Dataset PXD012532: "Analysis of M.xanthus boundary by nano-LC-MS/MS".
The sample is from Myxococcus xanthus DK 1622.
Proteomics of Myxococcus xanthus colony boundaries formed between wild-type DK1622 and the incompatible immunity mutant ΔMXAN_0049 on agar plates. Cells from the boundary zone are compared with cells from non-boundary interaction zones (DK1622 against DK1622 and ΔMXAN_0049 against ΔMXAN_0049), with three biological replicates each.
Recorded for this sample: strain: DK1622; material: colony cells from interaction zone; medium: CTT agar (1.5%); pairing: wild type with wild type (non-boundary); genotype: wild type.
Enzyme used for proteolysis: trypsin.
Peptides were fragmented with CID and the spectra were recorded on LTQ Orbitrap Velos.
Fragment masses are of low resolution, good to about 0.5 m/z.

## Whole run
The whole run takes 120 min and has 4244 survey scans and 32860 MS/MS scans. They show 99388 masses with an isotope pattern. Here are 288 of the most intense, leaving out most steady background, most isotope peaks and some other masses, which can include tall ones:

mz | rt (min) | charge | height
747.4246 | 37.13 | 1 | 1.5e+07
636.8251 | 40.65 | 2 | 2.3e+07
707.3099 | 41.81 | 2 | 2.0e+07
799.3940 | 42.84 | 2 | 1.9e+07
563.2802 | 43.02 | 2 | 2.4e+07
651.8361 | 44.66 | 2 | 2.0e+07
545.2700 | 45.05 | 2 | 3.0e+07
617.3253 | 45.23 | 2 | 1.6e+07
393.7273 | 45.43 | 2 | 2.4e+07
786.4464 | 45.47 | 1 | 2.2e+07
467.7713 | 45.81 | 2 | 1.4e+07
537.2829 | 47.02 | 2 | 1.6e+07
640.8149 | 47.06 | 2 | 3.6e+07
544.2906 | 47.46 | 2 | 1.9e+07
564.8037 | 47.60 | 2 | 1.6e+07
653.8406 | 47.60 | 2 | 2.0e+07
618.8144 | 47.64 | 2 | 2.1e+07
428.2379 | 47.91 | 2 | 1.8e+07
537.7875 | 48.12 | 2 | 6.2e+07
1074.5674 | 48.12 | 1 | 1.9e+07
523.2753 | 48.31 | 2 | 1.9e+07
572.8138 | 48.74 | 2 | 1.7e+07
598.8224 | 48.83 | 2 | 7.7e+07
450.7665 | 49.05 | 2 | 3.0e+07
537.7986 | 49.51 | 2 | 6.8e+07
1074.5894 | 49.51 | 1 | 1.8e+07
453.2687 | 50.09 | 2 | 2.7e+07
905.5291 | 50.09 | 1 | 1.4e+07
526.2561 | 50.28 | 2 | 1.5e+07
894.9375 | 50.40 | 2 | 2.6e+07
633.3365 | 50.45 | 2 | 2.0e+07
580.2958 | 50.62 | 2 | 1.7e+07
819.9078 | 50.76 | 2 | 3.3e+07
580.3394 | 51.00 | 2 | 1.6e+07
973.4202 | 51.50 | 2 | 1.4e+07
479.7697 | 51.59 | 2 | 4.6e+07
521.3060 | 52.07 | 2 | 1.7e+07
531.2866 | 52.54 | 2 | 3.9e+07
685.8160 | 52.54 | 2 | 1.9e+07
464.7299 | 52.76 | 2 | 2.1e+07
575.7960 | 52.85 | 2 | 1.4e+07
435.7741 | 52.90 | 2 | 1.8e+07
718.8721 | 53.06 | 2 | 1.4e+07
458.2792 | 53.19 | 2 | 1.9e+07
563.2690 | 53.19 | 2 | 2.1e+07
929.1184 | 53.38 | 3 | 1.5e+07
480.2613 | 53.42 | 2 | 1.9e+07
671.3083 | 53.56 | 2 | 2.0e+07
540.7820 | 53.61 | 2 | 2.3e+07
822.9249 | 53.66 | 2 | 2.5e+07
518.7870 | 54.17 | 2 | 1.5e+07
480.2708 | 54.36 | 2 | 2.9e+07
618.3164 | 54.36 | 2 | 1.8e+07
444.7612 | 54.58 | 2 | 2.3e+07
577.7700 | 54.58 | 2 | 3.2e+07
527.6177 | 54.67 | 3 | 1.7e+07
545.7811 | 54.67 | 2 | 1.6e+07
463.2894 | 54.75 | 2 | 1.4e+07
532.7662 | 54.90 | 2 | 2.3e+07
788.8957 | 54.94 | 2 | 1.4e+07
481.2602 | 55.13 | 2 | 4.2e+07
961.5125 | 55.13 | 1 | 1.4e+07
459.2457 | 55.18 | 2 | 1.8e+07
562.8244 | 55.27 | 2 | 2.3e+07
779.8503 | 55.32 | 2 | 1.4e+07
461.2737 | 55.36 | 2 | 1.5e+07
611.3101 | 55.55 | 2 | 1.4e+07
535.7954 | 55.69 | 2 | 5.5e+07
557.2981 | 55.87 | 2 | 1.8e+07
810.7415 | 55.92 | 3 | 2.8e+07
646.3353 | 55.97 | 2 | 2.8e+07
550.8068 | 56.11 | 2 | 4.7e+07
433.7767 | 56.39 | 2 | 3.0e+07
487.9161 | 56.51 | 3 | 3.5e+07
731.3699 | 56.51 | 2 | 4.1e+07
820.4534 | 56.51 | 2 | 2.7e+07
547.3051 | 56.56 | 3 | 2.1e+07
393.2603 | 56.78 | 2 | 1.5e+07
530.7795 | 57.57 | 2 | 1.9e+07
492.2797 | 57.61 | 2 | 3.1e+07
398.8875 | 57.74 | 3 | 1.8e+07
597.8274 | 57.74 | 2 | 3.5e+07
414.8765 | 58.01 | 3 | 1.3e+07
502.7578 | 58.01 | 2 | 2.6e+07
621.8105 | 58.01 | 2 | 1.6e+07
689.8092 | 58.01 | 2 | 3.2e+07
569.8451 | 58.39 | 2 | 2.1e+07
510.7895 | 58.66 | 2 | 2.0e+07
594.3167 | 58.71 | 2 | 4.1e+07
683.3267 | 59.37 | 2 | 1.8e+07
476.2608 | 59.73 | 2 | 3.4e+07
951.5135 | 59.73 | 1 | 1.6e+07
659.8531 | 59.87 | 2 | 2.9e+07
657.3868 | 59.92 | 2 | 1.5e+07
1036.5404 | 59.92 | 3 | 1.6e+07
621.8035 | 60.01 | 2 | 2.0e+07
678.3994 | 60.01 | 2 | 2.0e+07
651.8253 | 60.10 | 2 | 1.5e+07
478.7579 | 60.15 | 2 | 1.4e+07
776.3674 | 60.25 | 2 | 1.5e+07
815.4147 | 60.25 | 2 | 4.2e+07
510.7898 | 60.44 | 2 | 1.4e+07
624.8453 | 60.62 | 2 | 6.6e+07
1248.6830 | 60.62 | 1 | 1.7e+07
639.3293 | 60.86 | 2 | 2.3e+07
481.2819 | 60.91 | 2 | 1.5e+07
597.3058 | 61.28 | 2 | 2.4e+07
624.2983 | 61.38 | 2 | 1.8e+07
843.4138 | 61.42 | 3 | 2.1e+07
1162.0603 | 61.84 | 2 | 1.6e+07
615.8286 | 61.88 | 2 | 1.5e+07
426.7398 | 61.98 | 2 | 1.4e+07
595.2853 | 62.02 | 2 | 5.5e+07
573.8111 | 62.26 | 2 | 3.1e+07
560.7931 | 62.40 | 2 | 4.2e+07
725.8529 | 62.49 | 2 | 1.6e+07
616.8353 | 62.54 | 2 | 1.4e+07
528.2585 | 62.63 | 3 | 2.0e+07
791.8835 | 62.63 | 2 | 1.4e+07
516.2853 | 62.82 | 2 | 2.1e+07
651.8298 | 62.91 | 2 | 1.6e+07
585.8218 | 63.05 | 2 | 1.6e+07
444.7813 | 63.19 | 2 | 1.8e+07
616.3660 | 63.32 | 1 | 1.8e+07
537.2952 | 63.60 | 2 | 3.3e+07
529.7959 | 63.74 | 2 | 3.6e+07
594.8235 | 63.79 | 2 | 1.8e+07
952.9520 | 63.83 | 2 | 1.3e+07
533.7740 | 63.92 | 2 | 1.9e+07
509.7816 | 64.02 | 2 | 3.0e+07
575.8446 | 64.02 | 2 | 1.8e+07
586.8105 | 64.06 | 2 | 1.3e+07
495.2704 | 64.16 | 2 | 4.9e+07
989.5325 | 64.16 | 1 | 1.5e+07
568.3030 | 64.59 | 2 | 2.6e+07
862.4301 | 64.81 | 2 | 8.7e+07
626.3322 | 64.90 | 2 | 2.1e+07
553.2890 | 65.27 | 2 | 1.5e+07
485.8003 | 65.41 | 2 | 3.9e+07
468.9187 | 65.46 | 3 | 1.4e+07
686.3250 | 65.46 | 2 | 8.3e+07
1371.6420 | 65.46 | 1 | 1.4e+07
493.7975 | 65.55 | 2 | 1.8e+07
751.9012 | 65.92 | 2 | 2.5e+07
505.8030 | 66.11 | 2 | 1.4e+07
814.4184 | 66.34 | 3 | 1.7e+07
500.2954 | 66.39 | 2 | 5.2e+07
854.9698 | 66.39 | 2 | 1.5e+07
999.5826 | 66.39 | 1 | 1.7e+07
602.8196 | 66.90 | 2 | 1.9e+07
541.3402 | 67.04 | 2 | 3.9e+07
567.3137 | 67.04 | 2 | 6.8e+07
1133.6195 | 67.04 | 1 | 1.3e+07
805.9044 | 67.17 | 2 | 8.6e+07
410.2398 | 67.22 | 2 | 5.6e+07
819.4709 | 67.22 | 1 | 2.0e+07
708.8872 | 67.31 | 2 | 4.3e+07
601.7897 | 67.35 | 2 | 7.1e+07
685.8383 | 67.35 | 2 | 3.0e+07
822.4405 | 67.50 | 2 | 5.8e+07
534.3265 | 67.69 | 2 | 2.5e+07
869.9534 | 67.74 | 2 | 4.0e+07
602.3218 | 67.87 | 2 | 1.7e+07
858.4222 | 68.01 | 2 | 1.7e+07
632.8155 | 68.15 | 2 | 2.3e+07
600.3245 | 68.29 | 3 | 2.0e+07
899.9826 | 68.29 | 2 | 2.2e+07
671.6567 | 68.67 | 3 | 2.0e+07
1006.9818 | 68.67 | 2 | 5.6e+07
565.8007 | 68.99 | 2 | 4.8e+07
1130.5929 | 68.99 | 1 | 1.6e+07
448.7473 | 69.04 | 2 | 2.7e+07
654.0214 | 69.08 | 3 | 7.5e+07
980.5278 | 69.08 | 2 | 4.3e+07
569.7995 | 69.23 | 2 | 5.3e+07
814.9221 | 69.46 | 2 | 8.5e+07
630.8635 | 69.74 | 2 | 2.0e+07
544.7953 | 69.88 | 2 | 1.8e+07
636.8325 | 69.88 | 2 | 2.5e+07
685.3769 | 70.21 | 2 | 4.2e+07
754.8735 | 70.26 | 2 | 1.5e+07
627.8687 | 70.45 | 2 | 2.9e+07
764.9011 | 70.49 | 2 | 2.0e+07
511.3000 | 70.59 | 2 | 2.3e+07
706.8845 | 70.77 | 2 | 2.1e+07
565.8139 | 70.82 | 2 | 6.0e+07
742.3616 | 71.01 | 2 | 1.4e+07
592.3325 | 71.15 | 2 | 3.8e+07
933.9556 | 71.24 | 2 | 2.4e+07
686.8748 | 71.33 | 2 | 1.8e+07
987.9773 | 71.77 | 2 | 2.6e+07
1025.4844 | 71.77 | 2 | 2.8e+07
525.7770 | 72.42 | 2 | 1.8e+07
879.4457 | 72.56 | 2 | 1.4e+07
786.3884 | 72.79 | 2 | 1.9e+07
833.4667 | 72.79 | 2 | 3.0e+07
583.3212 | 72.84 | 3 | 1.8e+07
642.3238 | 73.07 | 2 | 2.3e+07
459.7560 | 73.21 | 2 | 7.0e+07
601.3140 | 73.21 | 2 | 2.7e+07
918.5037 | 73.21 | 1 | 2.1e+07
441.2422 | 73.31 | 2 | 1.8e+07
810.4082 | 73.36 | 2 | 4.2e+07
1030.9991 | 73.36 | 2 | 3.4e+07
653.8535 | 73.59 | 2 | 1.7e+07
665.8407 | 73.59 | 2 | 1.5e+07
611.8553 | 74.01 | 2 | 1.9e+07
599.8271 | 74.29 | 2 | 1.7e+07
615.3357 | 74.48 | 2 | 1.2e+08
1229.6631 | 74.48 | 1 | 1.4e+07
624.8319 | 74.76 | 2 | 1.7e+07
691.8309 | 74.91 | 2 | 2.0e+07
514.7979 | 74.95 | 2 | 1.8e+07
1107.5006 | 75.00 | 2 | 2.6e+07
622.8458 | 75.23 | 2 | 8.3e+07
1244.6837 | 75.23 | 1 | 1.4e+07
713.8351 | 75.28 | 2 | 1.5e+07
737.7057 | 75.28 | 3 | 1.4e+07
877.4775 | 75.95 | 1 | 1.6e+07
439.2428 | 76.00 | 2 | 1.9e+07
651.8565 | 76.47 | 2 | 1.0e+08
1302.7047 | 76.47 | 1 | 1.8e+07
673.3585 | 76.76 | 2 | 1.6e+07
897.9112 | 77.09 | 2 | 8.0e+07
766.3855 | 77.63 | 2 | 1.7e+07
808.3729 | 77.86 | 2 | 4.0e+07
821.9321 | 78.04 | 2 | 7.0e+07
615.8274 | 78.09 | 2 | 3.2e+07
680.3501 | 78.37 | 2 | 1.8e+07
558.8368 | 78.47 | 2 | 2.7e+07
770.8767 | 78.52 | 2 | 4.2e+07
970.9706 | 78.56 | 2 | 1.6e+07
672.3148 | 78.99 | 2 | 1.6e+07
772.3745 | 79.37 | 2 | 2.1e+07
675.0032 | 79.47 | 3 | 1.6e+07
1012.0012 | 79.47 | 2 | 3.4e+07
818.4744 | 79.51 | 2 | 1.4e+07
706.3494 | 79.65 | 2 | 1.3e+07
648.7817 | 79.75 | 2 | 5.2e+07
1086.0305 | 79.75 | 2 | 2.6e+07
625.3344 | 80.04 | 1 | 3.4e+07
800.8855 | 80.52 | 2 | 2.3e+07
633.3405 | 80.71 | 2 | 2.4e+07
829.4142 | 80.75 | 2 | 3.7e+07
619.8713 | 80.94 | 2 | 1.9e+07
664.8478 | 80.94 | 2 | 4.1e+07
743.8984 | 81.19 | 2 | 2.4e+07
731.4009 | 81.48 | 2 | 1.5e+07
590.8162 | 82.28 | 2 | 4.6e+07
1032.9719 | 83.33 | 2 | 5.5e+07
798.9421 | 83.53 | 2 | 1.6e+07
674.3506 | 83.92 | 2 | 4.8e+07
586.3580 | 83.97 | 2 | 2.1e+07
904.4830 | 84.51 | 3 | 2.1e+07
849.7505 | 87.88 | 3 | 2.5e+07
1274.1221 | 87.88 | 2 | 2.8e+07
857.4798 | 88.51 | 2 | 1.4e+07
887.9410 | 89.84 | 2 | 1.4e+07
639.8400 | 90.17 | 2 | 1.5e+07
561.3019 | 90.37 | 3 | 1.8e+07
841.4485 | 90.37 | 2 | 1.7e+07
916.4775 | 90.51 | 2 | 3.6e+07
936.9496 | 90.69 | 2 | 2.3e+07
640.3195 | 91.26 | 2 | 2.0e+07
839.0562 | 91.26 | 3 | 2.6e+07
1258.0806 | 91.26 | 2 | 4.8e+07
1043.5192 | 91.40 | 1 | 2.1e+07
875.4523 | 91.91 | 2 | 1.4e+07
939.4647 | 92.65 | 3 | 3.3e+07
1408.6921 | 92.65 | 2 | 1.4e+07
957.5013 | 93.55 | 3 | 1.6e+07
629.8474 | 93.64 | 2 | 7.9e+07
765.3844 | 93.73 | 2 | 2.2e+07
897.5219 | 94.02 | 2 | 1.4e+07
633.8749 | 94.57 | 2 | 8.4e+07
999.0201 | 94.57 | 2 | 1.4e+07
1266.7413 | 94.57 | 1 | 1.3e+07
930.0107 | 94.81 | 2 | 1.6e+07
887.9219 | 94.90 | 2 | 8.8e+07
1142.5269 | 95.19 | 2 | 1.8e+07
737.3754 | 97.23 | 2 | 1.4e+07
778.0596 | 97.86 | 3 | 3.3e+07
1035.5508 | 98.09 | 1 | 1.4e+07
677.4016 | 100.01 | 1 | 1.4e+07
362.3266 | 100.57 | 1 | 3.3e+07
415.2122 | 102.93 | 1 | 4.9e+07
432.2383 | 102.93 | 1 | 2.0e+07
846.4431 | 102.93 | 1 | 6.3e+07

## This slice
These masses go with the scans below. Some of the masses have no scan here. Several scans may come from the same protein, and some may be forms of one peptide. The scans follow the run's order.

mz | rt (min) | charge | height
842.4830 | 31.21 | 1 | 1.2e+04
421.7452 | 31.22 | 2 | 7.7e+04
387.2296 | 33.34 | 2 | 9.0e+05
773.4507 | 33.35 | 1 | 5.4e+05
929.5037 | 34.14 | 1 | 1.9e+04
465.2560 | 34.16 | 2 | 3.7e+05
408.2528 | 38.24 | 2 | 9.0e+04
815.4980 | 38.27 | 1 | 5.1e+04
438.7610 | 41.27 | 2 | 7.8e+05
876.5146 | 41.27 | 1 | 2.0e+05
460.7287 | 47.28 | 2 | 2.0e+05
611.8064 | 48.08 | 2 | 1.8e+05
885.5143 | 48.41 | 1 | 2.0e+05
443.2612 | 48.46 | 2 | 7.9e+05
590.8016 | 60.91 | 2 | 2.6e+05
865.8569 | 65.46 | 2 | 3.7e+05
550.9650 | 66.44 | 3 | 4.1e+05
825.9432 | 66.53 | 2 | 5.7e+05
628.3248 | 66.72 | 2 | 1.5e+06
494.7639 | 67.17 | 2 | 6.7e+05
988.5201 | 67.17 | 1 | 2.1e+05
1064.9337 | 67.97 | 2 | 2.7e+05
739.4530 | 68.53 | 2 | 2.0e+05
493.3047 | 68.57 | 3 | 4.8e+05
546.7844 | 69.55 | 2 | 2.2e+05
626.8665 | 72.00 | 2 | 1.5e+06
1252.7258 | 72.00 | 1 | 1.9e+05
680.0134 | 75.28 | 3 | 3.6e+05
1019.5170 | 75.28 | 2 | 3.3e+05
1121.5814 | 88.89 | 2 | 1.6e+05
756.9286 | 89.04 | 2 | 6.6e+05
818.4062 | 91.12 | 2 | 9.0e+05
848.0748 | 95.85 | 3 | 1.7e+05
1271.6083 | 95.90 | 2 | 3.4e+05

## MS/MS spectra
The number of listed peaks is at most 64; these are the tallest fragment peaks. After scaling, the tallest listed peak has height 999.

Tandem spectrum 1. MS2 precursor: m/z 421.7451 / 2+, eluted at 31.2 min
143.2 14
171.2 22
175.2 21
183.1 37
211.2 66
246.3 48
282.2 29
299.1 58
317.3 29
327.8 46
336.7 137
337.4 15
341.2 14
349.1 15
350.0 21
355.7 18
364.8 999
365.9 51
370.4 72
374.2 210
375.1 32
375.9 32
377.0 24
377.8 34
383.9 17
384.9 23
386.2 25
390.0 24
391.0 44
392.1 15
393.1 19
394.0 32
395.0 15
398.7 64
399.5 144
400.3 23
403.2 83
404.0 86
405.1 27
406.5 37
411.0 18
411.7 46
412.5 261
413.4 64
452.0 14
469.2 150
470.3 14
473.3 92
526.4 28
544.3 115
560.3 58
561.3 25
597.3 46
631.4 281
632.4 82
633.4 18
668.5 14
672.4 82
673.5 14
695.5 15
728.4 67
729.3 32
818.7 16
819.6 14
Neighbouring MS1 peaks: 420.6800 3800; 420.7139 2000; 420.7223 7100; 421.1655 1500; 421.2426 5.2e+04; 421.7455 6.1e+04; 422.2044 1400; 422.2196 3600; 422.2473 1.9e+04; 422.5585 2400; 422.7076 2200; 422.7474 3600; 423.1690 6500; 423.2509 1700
Suggested sequence: AVQAVGAAR (confidence 99%)
Protein: Alpha-2-macroglobulin (MXAN_2417, Q1D9N6)
Peak assignments:
412.5  precursor-H2O(2+)
374.2  y4
469.2  b5
336.7  y7(2+)
544.3  y6
473.3  y5
672.4  y7
246.3  y2
597.3  b7
375.1  y4+i
317.3  y3
282.2  b3-NH3
386.2  y8(2+)
171.2  b2
175.2  y1
673.5  y7+i
470.3  b5+i

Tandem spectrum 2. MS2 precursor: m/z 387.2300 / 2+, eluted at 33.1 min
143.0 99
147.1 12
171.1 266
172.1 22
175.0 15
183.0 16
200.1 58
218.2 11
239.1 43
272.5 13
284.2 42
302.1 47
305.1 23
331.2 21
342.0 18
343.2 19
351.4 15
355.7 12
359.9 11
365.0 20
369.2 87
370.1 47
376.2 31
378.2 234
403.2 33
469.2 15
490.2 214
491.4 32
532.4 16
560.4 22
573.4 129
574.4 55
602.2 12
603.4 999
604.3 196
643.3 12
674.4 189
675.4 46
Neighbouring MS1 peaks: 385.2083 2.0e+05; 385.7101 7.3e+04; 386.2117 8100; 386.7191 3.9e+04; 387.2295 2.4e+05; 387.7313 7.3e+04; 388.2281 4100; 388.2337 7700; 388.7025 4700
Suggested sequence: VAINASAK (confidence 99%)
Protein: Bactofilin BacN (bacN, Q1D3H0)
Peak assignments:
603.4  y6
171.1  b2
378.2  precursor-H2O(2+)
490.2  y5
604.3  y6+i
674.4  y7
143.0  a2
200.1  y2-H2O
302.1  y6(2+)
675.4  y7+i
284.2  b3
491.4  y5+i
376.2  y4
305.1  y3
469.2  b5
147.1  y1

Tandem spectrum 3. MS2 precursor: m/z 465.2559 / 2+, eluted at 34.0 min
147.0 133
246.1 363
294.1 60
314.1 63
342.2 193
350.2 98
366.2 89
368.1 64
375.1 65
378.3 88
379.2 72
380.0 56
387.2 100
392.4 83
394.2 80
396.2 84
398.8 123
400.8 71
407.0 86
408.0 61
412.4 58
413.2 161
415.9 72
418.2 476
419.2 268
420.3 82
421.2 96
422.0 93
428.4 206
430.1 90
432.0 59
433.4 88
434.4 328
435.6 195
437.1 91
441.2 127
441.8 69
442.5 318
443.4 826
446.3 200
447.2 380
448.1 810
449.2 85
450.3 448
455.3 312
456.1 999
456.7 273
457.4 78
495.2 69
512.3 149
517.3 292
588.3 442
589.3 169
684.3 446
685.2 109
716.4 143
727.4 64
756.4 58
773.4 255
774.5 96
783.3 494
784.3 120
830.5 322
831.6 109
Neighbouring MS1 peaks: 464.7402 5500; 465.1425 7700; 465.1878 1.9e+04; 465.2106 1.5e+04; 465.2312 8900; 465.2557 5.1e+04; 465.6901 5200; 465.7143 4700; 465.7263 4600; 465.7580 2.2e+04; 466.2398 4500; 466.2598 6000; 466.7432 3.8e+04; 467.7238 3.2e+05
Suggested sequence: VGGQAVGDVK (confidence 99%)
Protein: Alpha-2-macroglobulin (MXAN_2417, Q1D9N6)
Peak assignments:
456.1  precursor-H2O(2+)
783.3  b9
418.2  y4
684.3  b8
588.3  y6
246.1  y2
830.5  y9
517.3  y5
773.4  y8
342.2  b4
589.3  y6+i
413.2  b5
512.3  b6
716.4  y7
147.0  y1
784.3  b9+i
685.2  b8+i
831.6  y9+i
774.5  y8+i
396.2  b5-NH3
415.9  y9(2+)
495.2  b6-NH3
314.1  a4
756.4  y8-NH3

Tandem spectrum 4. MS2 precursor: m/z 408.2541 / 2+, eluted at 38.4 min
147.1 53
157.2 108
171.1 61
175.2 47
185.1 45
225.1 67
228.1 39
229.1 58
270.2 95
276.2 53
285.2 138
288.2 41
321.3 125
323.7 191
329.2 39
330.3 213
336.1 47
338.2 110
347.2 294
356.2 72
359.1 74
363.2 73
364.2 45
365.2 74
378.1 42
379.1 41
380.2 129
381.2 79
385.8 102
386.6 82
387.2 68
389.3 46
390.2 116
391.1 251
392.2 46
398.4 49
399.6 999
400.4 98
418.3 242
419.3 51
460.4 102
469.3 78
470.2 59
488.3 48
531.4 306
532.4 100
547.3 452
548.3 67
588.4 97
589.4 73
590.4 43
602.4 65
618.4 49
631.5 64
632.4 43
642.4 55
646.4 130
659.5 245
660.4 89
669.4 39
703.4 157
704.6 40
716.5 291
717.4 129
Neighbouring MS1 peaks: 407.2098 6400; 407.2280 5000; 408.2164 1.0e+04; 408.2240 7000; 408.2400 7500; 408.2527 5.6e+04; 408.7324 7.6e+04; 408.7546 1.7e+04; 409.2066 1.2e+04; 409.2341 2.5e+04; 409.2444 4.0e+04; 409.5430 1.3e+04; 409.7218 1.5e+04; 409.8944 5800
Suggested sequence: VGQAITVK (confidence 85%)
Protein: Alpha-2-macroglobulin (MXAN_2417, Q1D9N6)
Peak assignments:
399.6  precursor-H2O(2+)
531.4  y5
347.2  y3
716.5  y7
659.5  y6
330.3  y6(2+) or y3-NH3
285.2  b3
717.4  y7+i
338.2  b4-H2O
157.2  b2
460.4  y4
532.4  y5+i
660.4  y6+i
469.3  b5
356.2  b4
642.4  y6-NH3
147.1  y1
669.4  b7

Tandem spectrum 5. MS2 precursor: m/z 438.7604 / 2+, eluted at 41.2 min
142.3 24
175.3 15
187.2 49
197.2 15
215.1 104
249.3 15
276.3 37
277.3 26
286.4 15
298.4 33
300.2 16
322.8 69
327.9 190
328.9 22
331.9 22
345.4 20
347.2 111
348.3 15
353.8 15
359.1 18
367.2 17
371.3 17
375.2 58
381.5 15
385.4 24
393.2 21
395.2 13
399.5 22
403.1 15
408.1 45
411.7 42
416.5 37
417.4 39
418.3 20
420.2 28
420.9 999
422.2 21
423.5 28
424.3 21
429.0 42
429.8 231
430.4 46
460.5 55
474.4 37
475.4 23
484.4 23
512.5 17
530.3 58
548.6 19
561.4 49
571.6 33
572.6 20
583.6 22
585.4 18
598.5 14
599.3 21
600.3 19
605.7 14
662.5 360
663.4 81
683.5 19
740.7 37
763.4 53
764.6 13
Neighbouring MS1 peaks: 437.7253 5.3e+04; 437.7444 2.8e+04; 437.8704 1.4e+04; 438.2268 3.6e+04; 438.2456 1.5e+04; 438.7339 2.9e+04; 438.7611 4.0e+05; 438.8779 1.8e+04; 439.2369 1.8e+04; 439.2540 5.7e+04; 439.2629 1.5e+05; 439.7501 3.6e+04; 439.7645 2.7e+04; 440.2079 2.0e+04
Suggested sequence: ITTTLATR (confidence 99%)
Protein: Peptidase, M50 family (MXAN_6305, Q1CYU3)
Peak assignments:
662.5  y6
429.8  precursor-H2O(2+)
347.2  y3
215.1  b2
663.4  y6+i
530.3  b5
460.5  y4
763.4  y7
187.2  a2
561.4  y5
417.4  b4
276.3  y2
298.4  b3-H2O
764.6  y7+i

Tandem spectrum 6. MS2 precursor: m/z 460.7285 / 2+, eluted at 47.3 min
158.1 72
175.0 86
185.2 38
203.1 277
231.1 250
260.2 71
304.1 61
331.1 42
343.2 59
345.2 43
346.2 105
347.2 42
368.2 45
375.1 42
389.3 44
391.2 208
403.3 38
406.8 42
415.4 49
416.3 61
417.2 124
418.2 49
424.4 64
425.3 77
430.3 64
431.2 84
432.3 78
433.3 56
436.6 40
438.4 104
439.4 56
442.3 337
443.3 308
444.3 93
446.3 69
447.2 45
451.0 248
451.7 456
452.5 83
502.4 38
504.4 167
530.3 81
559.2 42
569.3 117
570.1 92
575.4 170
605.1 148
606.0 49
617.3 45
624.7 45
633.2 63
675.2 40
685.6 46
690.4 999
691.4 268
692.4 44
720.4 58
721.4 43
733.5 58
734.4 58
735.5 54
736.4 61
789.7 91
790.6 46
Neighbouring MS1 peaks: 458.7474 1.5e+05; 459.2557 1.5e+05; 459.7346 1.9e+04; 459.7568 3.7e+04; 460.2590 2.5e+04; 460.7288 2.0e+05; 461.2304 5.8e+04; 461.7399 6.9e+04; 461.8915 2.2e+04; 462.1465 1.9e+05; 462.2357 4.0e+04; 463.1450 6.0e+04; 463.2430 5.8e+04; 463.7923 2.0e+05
Suggested sequence: MVDALSER (confidence 99%)
Protein: Alpha-2-macroglobulin (MXAN_2417, Q1D9N6)
Peak assignments:
690.4  y6
451.7  precursor-H2O(2+)
203.1  a2
691.4  y6+i
231.1  b2
391.2  y3
575.4  y5
504.4  y4
417.2  b4
346.2  b3
175.0  y1
530.3  b5
418.2  b4+i
617.3  b6

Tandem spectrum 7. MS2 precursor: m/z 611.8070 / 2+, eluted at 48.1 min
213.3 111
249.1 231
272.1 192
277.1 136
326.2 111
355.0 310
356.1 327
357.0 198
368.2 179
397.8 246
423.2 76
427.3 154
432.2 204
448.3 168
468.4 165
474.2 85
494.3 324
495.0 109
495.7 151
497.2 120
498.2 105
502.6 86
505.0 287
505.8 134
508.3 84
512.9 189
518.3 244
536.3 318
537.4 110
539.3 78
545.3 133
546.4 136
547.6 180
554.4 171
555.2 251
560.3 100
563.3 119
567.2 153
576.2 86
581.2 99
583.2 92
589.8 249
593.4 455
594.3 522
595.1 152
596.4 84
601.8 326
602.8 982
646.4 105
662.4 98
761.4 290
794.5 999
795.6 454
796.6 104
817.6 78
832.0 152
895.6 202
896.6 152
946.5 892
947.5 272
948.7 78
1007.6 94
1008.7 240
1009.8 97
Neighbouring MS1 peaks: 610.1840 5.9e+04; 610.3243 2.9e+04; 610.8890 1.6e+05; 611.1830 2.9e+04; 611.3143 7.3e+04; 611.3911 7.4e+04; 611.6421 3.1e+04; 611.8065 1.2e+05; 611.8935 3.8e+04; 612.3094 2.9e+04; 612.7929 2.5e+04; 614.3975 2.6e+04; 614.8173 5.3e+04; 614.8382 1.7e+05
Suggested sequence: LYGQDTIQER (confidence 99%)
Protein: CTP synthase (pyrG, Q1DDB7)
Peak assignments:
602.8  precursor-H2O(2+)
946.5  y8
761.4  y6
947.5  y8+i
249.1  a2
432.2  y3
277.1  b2
545.3  y4
646.4  y5
560.3  b5-NH3

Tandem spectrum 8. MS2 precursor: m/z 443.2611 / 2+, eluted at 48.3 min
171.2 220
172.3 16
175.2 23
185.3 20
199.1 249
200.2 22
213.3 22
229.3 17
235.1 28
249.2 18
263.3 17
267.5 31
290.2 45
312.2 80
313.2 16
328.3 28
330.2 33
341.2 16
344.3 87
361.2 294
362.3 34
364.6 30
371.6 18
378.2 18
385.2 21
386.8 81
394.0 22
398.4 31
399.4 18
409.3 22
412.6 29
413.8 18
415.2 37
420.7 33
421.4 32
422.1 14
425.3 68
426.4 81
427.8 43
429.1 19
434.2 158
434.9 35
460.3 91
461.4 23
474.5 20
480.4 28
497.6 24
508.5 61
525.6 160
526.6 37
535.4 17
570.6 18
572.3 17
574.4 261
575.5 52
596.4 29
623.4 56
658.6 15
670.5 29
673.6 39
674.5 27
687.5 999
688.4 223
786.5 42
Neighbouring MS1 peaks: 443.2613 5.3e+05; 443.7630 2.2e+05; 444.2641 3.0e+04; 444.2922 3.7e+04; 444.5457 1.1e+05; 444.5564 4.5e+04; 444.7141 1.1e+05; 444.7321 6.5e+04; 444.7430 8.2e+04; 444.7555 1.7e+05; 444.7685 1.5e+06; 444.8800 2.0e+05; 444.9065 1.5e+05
Suggested sequence: VVLNVADR (confidence 99%)
Protein: Alpha-2-macroglobulin (MXAN_2417, Q1D9N6)
Peak assignments:
687.5  y6
361.2  y3
574.4  y5
199.1  b2
688.4  y6+i
171.2  a2
525.6  b5
434.2  precursor-H2O(2+)
460.3  y4
344.3  y6(2+) or y3-NH3
426.4  b4
312.2  b3
575.5  y5+i
290.2  y2
786.5  y7
526.6  b5+i
362.3  y3+i
596.4  b6
175.2  y1
461.4  y4+i
409.3  b4-NH3

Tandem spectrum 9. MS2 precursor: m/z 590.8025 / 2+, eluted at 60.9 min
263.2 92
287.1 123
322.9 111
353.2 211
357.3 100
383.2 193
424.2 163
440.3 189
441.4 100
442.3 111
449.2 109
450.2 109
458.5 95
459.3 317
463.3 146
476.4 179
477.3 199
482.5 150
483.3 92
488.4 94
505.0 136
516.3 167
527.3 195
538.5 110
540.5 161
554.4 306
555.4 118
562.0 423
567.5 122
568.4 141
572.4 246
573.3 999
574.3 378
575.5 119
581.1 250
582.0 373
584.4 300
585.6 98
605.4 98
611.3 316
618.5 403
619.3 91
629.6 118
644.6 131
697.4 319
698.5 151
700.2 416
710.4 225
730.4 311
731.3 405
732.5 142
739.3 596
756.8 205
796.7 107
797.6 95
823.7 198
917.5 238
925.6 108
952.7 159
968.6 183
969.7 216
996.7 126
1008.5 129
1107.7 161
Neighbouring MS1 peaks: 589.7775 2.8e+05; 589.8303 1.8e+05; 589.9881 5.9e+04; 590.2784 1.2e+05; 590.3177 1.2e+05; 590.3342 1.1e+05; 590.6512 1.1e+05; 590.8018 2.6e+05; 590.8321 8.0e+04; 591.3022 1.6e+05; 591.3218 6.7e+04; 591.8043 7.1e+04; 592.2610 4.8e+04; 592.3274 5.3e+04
Suggested sequence: ALASVFESGSGR (confidence 75%)
Protein: Alpha-2-macroglobulin (MXAN_2417, Q1D9N6), if the peptide is right
Peak assignments:
739.3  y7
582.0  precursor-H2O(2+)
424.2  b5-H2O
463.3  y5
442.3  b5

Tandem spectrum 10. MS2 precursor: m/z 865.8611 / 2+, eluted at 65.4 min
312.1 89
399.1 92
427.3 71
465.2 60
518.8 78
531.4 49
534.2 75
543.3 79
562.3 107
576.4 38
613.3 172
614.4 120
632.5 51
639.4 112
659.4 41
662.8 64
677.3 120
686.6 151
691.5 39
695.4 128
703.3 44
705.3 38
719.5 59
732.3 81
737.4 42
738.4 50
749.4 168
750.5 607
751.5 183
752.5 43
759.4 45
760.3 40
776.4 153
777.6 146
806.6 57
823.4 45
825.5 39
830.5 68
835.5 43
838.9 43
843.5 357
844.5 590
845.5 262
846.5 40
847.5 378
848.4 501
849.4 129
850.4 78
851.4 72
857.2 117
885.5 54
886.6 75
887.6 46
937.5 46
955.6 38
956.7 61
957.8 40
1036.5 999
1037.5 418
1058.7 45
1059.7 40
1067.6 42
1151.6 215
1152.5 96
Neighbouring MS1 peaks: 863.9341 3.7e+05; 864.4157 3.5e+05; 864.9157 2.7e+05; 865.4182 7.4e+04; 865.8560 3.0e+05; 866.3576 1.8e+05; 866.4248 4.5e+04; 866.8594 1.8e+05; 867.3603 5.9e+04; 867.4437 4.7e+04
Suggested sequence: ETEGYDPYYWDHR (confidence 99%)
Protein: Alpha-2-macroglobulin (MXAN_2417, Q1D9N6)
Peak assignments:
1036.5  y7
1037.5  y7+i
1151.6  y8
613.3  y4
776.4  y5
686.6  y10(2+)
695.4  b6
677.3  b6-H2O
857.2  precursor-H2O(2+)
562.3  b5-H2O
1152.5  y8+i
399.1  b4-H2O
312.1  y2
518.8  y7(2+)
427.3  y3
937.5  b8-H2O
759.4  y5-NH3
955.6  b8
576.4  y8(2+)

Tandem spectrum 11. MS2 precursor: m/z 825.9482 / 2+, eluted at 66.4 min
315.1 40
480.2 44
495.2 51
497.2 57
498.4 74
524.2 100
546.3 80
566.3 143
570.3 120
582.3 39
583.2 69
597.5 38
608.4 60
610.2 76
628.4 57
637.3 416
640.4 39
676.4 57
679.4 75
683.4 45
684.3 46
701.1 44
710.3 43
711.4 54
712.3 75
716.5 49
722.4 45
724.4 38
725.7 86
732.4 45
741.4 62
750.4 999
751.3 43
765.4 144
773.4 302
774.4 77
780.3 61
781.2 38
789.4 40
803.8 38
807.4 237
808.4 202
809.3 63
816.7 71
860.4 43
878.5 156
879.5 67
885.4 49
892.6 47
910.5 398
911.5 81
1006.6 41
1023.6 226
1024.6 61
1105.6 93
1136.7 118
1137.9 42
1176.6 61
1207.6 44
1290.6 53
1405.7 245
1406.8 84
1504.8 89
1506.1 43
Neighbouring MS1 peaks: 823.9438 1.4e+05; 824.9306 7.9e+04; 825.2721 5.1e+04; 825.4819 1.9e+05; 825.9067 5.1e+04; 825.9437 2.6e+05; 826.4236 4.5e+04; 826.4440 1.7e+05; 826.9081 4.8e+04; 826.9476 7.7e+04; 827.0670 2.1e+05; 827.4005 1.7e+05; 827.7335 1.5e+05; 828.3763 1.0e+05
Suggested sequence: SLNEALLHGGIANDVK (confidence 99%)
Protein: CTP synthase (pyrG, Q1DDB7)
Peak assignments:
910.5  y9
773.4  y8
1405.7  b14
1023.6  y10
878.5  b8
1136.7  y11
1105.6  b11
1504.8  b15
1406.8  b14+i
911.5  y9+i
546.3  y5
774.4  y8+i
879.5  b8+i
741.4  b7
1024.6  y10+i
1176.6  b12
497.2  b5-H2O
628.4  b6
1290.6  b13
716.5  y7
892.6  y9-H2O
1207.6  y12
860.4  b8-H2O
1006.6  y10-NH3
315.1  b3
724.4  b7-NH3

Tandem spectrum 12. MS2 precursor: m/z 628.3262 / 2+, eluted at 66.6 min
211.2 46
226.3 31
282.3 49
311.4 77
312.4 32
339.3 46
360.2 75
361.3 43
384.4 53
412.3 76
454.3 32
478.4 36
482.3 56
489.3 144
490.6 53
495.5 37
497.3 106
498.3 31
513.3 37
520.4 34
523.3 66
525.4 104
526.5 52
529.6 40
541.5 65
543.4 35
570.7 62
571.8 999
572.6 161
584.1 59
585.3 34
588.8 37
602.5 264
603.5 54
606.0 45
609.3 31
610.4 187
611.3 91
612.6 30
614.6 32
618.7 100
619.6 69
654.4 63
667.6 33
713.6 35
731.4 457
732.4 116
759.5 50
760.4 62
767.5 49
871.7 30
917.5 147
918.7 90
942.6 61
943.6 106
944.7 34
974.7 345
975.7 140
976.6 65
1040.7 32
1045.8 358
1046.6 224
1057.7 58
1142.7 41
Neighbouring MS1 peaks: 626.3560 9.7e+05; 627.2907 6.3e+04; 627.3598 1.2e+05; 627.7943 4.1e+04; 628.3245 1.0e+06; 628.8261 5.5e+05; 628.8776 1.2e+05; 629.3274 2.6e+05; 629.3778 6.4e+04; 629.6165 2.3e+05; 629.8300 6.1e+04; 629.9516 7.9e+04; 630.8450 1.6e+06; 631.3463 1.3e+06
Suggested sequence: LPAGWEIENAR (confidence 99%)
Protein: Alpha-2-macroglobulin (MXAN_2417, Q1D9N6)
Peak assignments:
571.8  y10(2+)
731.4  y6
1045.8  y9
974.7  y8
602.5  y5
1046.6  y9+i
917.5  y7
489.3  y4
975.7  y8+i
732.4  y6+i
497.3  a5
525.4  b5
918.7  y7+i
311.4  a4
360.2  y3
523.3  y9(2+)
654.4  b6
603.5  y5+i
767.5  b7
282.3  b3
339.3  b4
211.2  b2
1142.7  y10

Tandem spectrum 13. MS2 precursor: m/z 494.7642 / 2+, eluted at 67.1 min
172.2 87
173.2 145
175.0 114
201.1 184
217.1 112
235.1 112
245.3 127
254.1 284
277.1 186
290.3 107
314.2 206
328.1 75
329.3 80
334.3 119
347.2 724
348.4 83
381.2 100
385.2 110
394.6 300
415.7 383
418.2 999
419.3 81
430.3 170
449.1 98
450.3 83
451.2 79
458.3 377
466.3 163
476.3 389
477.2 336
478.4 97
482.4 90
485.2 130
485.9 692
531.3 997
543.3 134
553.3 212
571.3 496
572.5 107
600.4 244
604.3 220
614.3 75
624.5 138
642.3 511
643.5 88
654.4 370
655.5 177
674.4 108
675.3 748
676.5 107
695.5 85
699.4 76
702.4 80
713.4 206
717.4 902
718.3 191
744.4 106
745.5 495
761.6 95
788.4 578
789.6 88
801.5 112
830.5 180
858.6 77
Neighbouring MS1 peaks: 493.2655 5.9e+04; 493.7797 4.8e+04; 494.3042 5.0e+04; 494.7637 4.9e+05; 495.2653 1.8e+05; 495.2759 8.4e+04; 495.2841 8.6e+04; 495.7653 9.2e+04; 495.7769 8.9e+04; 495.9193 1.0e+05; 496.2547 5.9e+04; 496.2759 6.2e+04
Suggested sequence: ASLWLAGDR (confidence 99%)
Protein: Alpha-2-macroglobulin (MXAN_2417, Q1D9N6)
Peak assignments:
418.2  y4
531.3  y5
717.4  y6
347.2  y3
485.9  precursor-H2O(2+)
642.3  b6
571.3  b5
415.7  y7(2+)
458.3  b4
254.1  b3-H2O
553.3  b5-H2O
718.3  y6+i
830.5  y7
430.3  a4
175.0  y1
572.5  b5+i
290.3  y2
643.5  b6+i
419.3  y4+i
329.3  y3-H2O
614.3  a6

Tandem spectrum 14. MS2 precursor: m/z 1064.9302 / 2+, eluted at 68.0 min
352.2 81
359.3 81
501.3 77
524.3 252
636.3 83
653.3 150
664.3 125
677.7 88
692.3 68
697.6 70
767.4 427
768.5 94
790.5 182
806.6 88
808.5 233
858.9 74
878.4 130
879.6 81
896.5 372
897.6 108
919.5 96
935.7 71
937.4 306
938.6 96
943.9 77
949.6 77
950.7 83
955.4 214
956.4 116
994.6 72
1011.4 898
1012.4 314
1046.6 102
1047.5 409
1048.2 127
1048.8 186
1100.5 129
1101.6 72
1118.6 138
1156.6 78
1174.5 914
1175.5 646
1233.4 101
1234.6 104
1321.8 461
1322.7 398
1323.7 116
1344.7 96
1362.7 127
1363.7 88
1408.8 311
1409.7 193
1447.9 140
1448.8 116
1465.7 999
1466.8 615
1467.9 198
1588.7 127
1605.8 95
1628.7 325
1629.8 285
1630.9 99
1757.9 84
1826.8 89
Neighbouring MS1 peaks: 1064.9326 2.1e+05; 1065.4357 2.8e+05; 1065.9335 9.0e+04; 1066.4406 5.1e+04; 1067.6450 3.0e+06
Suggested sequence: LEEEYGSFYDENEGYER (confidence 99%)
Protein: Alpha-2-macroglobulin (MXAN_2417, Q1D9N6)
Peak assignments:
1465.7  y12
1174.5  y9
1011.4  y8
1175.5  y9+i
1466.8  y12+i
1321.8  y10
767.4  y6
1322.7  y10+i
896.5  y7
1628.7  y13
1012.4  y8+i
1408.8  y11
937.4  b8-H2O
1629.8  y13+i
524.3  y4
808.5  b7
955.4  b8
1409.7  y11+i
790.5  b7-H2O
653.3  y5
1118.6  b9
878.4  y7-H2O
1100.5  b9-H2O
1588.7  b13-NH3
1362.7  b11
664.3  b5
956.4  b8+i
897.6  y7+i
1233.4  b10
1344.7  b11-H2O
938.6  b8-H2O+i
1605.8  b13
768.5  y6+i
1363.7  b11+i
1757.9  y14
636.3  y5-NH3 or a5
1156.6  y9-H2O
501.3  b4
943.9  y15(2+)
1101.6  b9-H2O+i
994.6  y8-NH3

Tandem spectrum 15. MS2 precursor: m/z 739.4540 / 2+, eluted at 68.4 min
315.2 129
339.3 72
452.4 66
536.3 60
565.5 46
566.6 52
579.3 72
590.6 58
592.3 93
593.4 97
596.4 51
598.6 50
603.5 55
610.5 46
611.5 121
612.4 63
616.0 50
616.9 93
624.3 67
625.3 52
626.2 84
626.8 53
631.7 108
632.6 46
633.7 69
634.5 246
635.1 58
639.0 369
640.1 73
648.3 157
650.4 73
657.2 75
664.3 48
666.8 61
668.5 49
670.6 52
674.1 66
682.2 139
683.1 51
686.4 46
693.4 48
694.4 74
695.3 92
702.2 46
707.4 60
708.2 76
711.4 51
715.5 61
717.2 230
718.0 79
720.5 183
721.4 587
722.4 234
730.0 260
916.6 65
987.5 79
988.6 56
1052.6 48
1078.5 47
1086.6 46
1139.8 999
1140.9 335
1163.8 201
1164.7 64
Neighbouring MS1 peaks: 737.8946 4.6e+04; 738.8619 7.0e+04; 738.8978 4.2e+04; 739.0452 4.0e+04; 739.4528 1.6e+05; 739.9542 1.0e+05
Suggested sequence: PLKPTSLELALPAK (confidence 60%)
Protein: Alpha-2-macroglobulin (MXAN_2417, Q1D9N6), if the peptide is right
Peak assignments:
1139.8  y11
1140.9  y11+i
634.5  y12(2+)
1163.8  b11
720.5  b7-NH3
682.2  y13-H2O(2+)
315.2  y3
339.3  b3
1164.7  b11+i
596.4  a6

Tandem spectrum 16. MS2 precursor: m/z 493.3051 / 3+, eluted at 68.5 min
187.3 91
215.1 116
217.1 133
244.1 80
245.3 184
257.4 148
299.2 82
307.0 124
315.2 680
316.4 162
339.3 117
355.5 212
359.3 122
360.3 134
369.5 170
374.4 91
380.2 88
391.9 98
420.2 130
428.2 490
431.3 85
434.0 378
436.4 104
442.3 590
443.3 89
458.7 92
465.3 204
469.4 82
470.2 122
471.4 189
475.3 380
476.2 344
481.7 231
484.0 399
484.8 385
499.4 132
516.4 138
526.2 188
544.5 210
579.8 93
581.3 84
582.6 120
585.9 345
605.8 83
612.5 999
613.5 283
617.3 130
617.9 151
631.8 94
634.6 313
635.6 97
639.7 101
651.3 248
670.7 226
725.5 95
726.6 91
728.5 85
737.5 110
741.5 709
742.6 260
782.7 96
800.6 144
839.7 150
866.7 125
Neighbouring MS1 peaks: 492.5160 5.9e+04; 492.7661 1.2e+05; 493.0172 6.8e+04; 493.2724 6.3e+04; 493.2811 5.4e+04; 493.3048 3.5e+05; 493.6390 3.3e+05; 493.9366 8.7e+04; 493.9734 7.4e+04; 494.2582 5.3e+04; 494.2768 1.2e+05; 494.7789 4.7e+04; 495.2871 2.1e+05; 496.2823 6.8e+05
Suggested sequence: PLKPTSLELALPAK (confidence 99%)
Protein: Alpha-2-macroglobulin (MXAN_2417, Q1D9N6)
Peak assignments:
612.5  y6
741.5  y7
315.2  y3
428.2  y4
434.0  b8(2+)
634.6  y12(2+)
613.5  y6+i
742.6  y7+i
471.4  y9(2+)
369.5  b7(2+)
499.4  y5
582.6  b11(2+)
339.3  b3
737.5  b7
436.4  b4

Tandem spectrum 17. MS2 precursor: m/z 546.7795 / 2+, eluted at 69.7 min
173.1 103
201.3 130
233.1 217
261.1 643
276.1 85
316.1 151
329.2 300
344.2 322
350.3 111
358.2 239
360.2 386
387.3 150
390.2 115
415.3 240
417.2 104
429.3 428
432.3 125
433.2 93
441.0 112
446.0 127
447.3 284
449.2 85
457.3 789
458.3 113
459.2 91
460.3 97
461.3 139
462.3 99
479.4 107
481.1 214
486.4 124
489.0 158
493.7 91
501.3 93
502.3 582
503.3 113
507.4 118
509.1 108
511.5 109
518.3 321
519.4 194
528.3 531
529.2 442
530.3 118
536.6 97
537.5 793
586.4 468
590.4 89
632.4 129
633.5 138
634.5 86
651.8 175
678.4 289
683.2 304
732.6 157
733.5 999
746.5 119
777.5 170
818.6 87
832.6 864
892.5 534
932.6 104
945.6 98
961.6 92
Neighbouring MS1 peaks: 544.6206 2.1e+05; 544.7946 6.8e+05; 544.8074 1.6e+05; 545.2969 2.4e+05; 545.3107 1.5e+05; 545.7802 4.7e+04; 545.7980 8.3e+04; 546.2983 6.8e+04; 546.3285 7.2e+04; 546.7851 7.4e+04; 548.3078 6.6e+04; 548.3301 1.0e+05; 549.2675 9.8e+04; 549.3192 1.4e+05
Suggested sequence: MEVFGSLGPR (confidence 99%)
Protein: Alpha-2-macroglobulin (MXAN_2417, Q1D9N6)
Peak assignments:
733.5  y7
832.6  y8
537.5  precursor-H2O(2+)
261.1  b2
586.4  y6
360.2  b3
329.2  y3
233.1  a2
746.5  b7-H2O
961.6  y9

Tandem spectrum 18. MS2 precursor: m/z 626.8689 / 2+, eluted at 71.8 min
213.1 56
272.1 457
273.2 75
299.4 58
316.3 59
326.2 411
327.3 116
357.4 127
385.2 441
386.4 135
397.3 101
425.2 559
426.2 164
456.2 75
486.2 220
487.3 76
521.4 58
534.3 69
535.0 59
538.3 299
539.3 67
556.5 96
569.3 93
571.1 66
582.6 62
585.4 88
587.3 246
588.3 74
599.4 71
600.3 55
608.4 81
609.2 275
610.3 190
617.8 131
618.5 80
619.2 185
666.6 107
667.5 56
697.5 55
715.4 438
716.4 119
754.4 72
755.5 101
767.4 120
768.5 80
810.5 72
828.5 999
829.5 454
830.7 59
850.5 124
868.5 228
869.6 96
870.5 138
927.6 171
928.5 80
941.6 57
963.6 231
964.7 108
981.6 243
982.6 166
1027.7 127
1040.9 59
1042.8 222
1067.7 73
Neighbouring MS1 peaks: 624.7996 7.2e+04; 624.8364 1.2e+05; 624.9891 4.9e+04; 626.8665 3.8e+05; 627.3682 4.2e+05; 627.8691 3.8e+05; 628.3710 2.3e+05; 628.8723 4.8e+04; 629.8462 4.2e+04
Suggested sequence: DPLVLQTTLPR (confidence 99%)
Protein: Alpha-2-macroglobulin (MXAN_2417, Q1D9N6)
Peak assignments:
828.5  y7
425.2  b4
272.1  y2
829.5  y7+i
385.2  y3
715.4  y6
326.2  b3
538.3  b5
587.3  y5
981.6  b9
963.6  b9-H2O
868.5  b8
486.2  y4
927.6  y8
982.6  b9+i
426.2  b4+i
386.4  y3+i
617.8  precursor-H2O(2+)
850.5  b8-H2O
767.4  b7
716.4  y6+i
964.7  b9-H2O+i
397.3  a4
869.6  b8+i
569.3  y5-H2O or y10(2+)
928.5  y8+i
487.3  y4+i
588.3  y5+i
810.5  y7-H2O
539.3  b5+i
213.1  b2
697.5  y6-H2O

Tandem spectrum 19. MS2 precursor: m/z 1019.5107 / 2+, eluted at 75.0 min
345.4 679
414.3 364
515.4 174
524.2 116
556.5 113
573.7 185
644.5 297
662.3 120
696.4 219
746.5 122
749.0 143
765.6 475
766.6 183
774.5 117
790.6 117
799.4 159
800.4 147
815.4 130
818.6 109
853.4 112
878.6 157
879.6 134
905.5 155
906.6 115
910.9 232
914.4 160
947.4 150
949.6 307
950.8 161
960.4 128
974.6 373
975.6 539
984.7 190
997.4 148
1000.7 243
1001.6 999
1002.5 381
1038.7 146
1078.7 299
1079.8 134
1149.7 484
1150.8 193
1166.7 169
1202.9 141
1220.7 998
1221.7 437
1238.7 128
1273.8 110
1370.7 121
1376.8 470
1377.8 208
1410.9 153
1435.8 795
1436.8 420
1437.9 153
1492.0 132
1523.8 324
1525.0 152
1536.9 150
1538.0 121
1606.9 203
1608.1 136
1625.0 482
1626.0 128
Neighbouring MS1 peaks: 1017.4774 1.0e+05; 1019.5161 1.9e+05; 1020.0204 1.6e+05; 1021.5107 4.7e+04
Suggested sequence: GC(+57.02)TLDDGVAAEAIHLTPAVK (confidence 99%)
Protein: Alpha-2-macroglobulin (MXAN_2417, Q1D9N6)
Peak assignments:
1220.7  y12
1149.7  y11
1625.0  b16
765.6  y7
1376.8  y14
1221.7  y12+i
414.3  y4 or b4-H2O
1523.8  b15
949.6  y9
1078.7  y10
1377.8  y14+i
1606.9  y16
1150.8  y11+i
766.6  y7+i
515.4  y5
950.8  y9+i
878.6  y8
1525.0  b15+i
1079.8  y10+i
1626.0  b16+i
960.4  b10
746.5  y15(2+)
662.3  b6

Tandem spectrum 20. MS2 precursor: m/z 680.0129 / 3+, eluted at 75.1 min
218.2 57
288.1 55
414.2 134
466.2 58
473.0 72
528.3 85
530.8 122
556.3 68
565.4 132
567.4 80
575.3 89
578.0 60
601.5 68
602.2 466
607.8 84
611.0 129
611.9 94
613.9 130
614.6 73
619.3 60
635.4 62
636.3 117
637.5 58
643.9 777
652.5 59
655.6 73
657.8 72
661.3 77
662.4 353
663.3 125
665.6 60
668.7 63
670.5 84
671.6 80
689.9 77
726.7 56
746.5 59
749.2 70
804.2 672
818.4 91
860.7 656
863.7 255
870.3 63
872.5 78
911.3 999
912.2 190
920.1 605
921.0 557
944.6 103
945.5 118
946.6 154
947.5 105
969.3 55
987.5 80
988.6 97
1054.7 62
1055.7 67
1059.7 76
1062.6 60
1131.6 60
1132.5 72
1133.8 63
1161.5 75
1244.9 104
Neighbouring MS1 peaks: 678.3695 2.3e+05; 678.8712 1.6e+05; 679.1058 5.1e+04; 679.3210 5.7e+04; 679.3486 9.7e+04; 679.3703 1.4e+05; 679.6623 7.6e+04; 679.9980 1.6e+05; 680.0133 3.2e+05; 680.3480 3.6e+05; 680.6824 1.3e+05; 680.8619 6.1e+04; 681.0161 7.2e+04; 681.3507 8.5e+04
Suggested sequence: GC(+57.02)TLDDGVAAEAIHLTPAVK (confidence 90%)
Protein: Alpha-2-macroglobulin (MXAN_2417, Q1D9N6)
Peak assignments:
911.3  y18(2+)
804.2  y16(2+)
860.7  y17(2+)
662.4  b6
946.6  b19(2+)
414.2  y4 or b4-H2O
611.0  y12(2+)
663.3  b6+i
818.4  b8
575.3  y11(2+)
607.8  y18(3+)
661.3  y19(3+)
746.5  y15(2+)
218.2  b2

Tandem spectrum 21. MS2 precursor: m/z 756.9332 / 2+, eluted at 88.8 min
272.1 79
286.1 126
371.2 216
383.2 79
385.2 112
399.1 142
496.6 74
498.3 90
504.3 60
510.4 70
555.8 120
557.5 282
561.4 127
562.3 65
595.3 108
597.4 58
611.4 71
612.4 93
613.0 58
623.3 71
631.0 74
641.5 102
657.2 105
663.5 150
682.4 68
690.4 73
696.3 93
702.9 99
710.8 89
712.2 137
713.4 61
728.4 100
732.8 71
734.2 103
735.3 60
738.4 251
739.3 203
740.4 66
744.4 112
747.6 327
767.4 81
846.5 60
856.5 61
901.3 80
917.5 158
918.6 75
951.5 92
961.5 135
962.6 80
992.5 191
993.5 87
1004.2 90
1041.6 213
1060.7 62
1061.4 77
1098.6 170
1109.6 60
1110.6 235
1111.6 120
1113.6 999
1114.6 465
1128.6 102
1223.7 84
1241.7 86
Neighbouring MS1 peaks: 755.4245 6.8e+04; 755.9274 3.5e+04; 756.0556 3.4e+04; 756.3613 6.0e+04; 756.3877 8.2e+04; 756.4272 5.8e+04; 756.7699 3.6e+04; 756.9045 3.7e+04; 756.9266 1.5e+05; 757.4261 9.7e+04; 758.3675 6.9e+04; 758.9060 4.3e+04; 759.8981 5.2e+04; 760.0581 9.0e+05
Suggested sequence: TVDVGPGEFIIIPR (confidence 90%) or VEGLPVGLGEPIFGK with an M+1 precursor (confidence 5%)
Different peptides fit this precursor.
Protein: Cupin type-2 domain-containing protein (MXAN_0062, Q1DG78)
Peak assignments for the leading candidate:
747.6  precursor-H2O(2+)
1110.6  b11-H2O
1041.6  y9
1098.6  y10
1111.6  b11-H2O+i
385.2  y3
657.2  y12(2+)
1128.6  b11
498.3  y4
1241.7  b12
1223.7  b12-H2O
272.1  y2
611.4  y5

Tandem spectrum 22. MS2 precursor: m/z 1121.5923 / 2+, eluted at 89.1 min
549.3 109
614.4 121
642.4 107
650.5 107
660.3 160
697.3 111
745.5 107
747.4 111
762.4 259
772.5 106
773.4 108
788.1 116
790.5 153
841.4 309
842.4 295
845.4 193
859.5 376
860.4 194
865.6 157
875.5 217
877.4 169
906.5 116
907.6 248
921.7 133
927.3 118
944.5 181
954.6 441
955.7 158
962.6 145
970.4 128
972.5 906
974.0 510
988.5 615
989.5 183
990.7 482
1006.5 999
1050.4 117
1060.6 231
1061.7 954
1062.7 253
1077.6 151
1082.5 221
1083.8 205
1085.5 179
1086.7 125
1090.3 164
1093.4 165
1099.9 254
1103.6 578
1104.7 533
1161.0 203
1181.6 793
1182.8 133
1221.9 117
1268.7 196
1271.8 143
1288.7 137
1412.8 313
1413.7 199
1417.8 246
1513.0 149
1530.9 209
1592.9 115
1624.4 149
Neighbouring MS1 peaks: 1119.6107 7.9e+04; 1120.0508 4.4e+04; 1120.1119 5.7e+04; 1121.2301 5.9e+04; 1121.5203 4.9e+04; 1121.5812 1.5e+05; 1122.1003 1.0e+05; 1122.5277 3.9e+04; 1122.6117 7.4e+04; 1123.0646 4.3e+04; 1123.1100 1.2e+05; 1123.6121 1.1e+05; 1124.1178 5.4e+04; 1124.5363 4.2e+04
Suggested sequence: FLAQHDEIQVPVFVTNLSGK (confidence 90%)
Protein: Alpha-2-macroglobulin (MXAN_2417, Q1D9N6)
Peak assignments:
1061.7  y10
1181.6  b10
954.6  b8
841.4  b7
1062.7  y10+i
1082.5  b9
1530.9  y14
1161.0  y11
955.7  b8+i
865.6  y8
1513.0  y14-H2O
1271.8  y12-NH3
1288.7  y12
1182.8  b10+i

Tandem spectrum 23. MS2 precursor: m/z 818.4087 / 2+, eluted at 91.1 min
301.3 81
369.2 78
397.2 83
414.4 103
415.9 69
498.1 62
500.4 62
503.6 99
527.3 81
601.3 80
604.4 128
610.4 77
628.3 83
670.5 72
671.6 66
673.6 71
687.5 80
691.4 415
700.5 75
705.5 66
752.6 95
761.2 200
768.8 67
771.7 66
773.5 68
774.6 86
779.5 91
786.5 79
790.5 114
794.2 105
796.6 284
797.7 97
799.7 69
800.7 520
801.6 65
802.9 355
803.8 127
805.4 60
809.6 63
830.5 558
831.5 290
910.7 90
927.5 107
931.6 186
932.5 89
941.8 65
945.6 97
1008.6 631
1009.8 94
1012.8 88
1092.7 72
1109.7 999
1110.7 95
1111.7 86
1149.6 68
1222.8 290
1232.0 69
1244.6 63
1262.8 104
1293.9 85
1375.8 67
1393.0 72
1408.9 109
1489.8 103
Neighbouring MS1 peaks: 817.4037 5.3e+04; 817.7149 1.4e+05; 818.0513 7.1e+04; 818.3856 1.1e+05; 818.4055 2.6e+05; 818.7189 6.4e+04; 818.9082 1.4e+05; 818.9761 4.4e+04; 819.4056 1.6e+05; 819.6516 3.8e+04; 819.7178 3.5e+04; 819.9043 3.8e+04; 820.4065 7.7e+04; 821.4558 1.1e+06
Suggested sequence: LNDALTWMSTELNK (confidence 99%)
Protein: Alpha-2-macroglobulin (MXAN_2417, Q1D9N6)
Peak assignments:
1109.7  y9
1008.6  y8
691.4  y6
1222.8  y10
796.6  b7-H2O
604.4  y5
1408.9  y12
927.5  b8-H2O
1262.8  b11
414.4  b4
1489.8  b13
503.6  y4
945.6  b8
797.7  b7-H2O+i
1110.7  y9+i
1009.8  y8+i
1293.9  y11
628.3  b6
397.2  b4-NH3
527.3  b5
786.5  a7
610.4  b6-H2O
1092.7  y9-NH3
673.6  y6-H2O
1375.8  b12
809.6  precursor-H2O(2+)
1244.6  b11-H2O
805.4  y7-NH3

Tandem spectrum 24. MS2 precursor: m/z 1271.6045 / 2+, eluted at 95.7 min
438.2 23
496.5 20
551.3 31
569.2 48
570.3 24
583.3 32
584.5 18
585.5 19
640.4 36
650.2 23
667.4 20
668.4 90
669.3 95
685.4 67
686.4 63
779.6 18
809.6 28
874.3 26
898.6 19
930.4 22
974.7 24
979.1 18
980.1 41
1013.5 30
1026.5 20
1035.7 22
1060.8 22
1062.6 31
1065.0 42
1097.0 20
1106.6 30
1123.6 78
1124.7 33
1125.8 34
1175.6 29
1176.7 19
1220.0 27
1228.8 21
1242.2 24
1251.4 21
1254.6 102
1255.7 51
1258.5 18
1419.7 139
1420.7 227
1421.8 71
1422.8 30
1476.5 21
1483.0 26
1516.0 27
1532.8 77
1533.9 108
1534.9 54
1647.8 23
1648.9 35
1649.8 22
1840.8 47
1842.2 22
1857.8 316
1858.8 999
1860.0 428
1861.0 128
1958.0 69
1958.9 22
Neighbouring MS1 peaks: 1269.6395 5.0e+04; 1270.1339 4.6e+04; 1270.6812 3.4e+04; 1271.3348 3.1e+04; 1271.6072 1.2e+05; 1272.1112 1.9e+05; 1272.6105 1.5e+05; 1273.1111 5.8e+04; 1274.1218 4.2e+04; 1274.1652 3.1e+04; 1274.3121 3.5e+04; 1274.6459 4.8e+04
Suggested sequence: TNEAGLVPLDLPFDSFQDTGSYR (confidence 90%)
Protein: Alpha-2-macroglobulin (MXAN_2417, Q1D9N6)
Peak assignments:
1857.8  y16
1419.7  y12
668.4  b7-NH3
1123.6  b11
1532.8  y13
685.4  b7
569.2  b6-NH3
1840.8  y16-NH3
1124.7  b11+i
583.3  y5
1106.6  b11-NH3
1175.6  y10
570.3  b6-NH3+i
1647.8  y14
1035.7  y18(2+)
1026.5  y18-H2O(2+)
667.4  b7-H2O
1176.7  y10+i

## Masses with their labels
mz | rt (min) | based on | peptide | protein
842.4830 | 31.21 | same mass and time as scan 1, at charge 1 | AVQAVGAAR | Alpha-2-macroglobulin (Q1D9N6)
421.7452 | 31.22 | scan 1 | AVQAVGAAR | Alpha-2-macroglobulin (Q1D9N6)
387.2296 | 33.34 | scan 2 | VAINASAK | bacN
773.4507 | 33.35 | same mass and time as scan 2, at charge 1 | VAINASAK | bacN
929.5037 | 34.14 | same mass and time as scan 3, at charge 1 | VGGQAVGDVK | Alpha-2-macroglobulin (Q1D9N6)
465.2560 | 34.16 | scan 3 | VGGQAVGDVK | Alpha-2-macroglobulin (Q1D9N6)
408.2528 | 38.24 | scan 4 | VGQAITVK | Alpha-2-macroglobulin (Q1D9N6)
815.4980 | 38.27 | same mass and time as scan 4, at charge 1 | VGQAITVK | Alpha-2-macroglobulin (Q1D9N6)
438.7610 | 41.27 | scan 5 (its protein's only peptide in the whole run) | ITTTLATR | Peptidase, M50 family (Q1CYU3) (rests on one peptide)
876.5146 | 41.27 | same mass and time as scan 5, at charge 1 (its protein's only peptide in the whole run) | ITTTLATR | Peptidase, M50 family (Q1CYU3) (rests on one peptide)
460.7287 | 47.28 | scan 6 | MVDALSER | Alpha-2-macroglobulin (Q1D9N6)
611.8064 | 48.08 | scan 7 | LYGQDTIQER | pyrG
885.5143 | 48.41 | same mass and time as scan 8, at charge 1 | VVLNVADR | Alpha-2-macroglobulin (Q1D9N6)
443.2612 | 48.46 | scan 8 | VVLNVADR | Alpha-2-macroglobulin (Q1D9N6)
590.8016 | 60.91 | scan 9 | ALASVFESGSGR (uncertain) | Alpha-2-macroglobulin (Q1D9N6), if the peptide is right
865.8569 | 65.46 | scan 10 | ETEGYDPYYWDHR | Alpha-2-macroglobulin (Q1D9N6)
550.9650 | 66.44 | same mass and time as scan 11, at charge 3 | SLNEALLHGGIANDVK | pyrG
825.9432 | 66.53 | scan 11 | SLNEALLHGGIANDVK | pyrG
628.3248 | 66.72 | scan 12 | LPAGWEIENAR | Alpha-2-macroglobulin (Q1D9N6)
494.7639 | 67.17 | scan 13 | ASLWLAGDR | Alpha-2-macroglobulin (Q1D9N6)
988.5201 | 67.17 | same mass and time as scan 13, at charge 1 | ASLWLAGDR | Alpha-2-macroglobulin (Q1D9N6)
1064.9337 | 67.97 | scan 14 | LEEEYGSFYDENEGYER | Alpha-2-macroglobulin (Q1D9N6)
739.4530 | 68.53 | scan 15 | PLKPTSLELALPAK (uncertain) | Alpha-2-macroglobulin (Q1D9N6), if the peptide is right
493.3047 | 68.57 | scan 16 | PLKPTSLELALPAK | Alpha-2-macroglobulin (Q1D9N6)
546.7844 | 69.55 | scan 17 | MEVFGSLGPR | Alpha-2-macroglobulin (Q1D9N6)
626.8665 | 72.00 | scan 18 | DPLVLQTTLPR | Alpha-2-macroglobulin (Q1D9N6)
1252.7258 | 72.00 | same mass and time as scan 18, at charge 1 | DPLVLQTTLPR | Alpha-2-macroglobulin (Q1D9N6)
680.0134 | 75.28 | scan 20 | GC(+57.02)TLDDGVAAEAIHLTPAVK | Alpha-2-macroglobulin (Q1D9N6)
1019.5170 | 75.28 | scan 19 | GC(+57.02)TLDDGVAAEAIHLTPAVK | Alpha-2-macroglobulin (Q1D9N6)
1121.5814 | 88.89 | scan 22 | FLAQHDEIQVPVFVTNLSGK | Alpha-2-macroglobulin (Q1D9N6)
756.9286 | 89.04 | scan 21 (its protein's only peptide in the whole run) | TVDVGPGEFIIIPR | Cupin type-2 domain-containing protein (Q1DG78) (rests on one peptide)
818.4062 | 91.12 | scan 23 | LNDALTWMSTELNK | Alpha-2-macroglobulin (Q1D9N6)
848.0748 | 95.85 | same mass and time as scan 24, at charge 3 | TNEAGLVPLDLPFDSFQDTGSYR | Alpha-2-macroglobulin (Q1D9N6)
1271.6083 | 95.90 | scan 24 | TNEAGLVPLDLPFDSFQDTGSYR | Alpha-2-macroglobulin (Q1D9N6)

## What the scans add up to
- Scans 1, 3, 4, 6, 8, 10, 12, 13, 14, 16, 17, 18, 19, 20, 22, 23 and 24: 16 peptides of Alpha-2-macroglobulin (MXAN_2417, Q1D9N6). These scans cover residues 216-225, 317-329, 332-351, 684-714, 911-927, 998-1011, 1014-1021, 1256-1286, 1340-1348, 1518-1531, 1568-1575, 1594-1602, 1814-1824 and 1852-1861 of its 1913 residues. Scans 9 and 15 may belong here too.
- Scans 7 and 11: 2 peptides of CTP synthase (pyrG, Q1DDB7). These scans cover residues 311-326 and 452-461 of its 546 residues.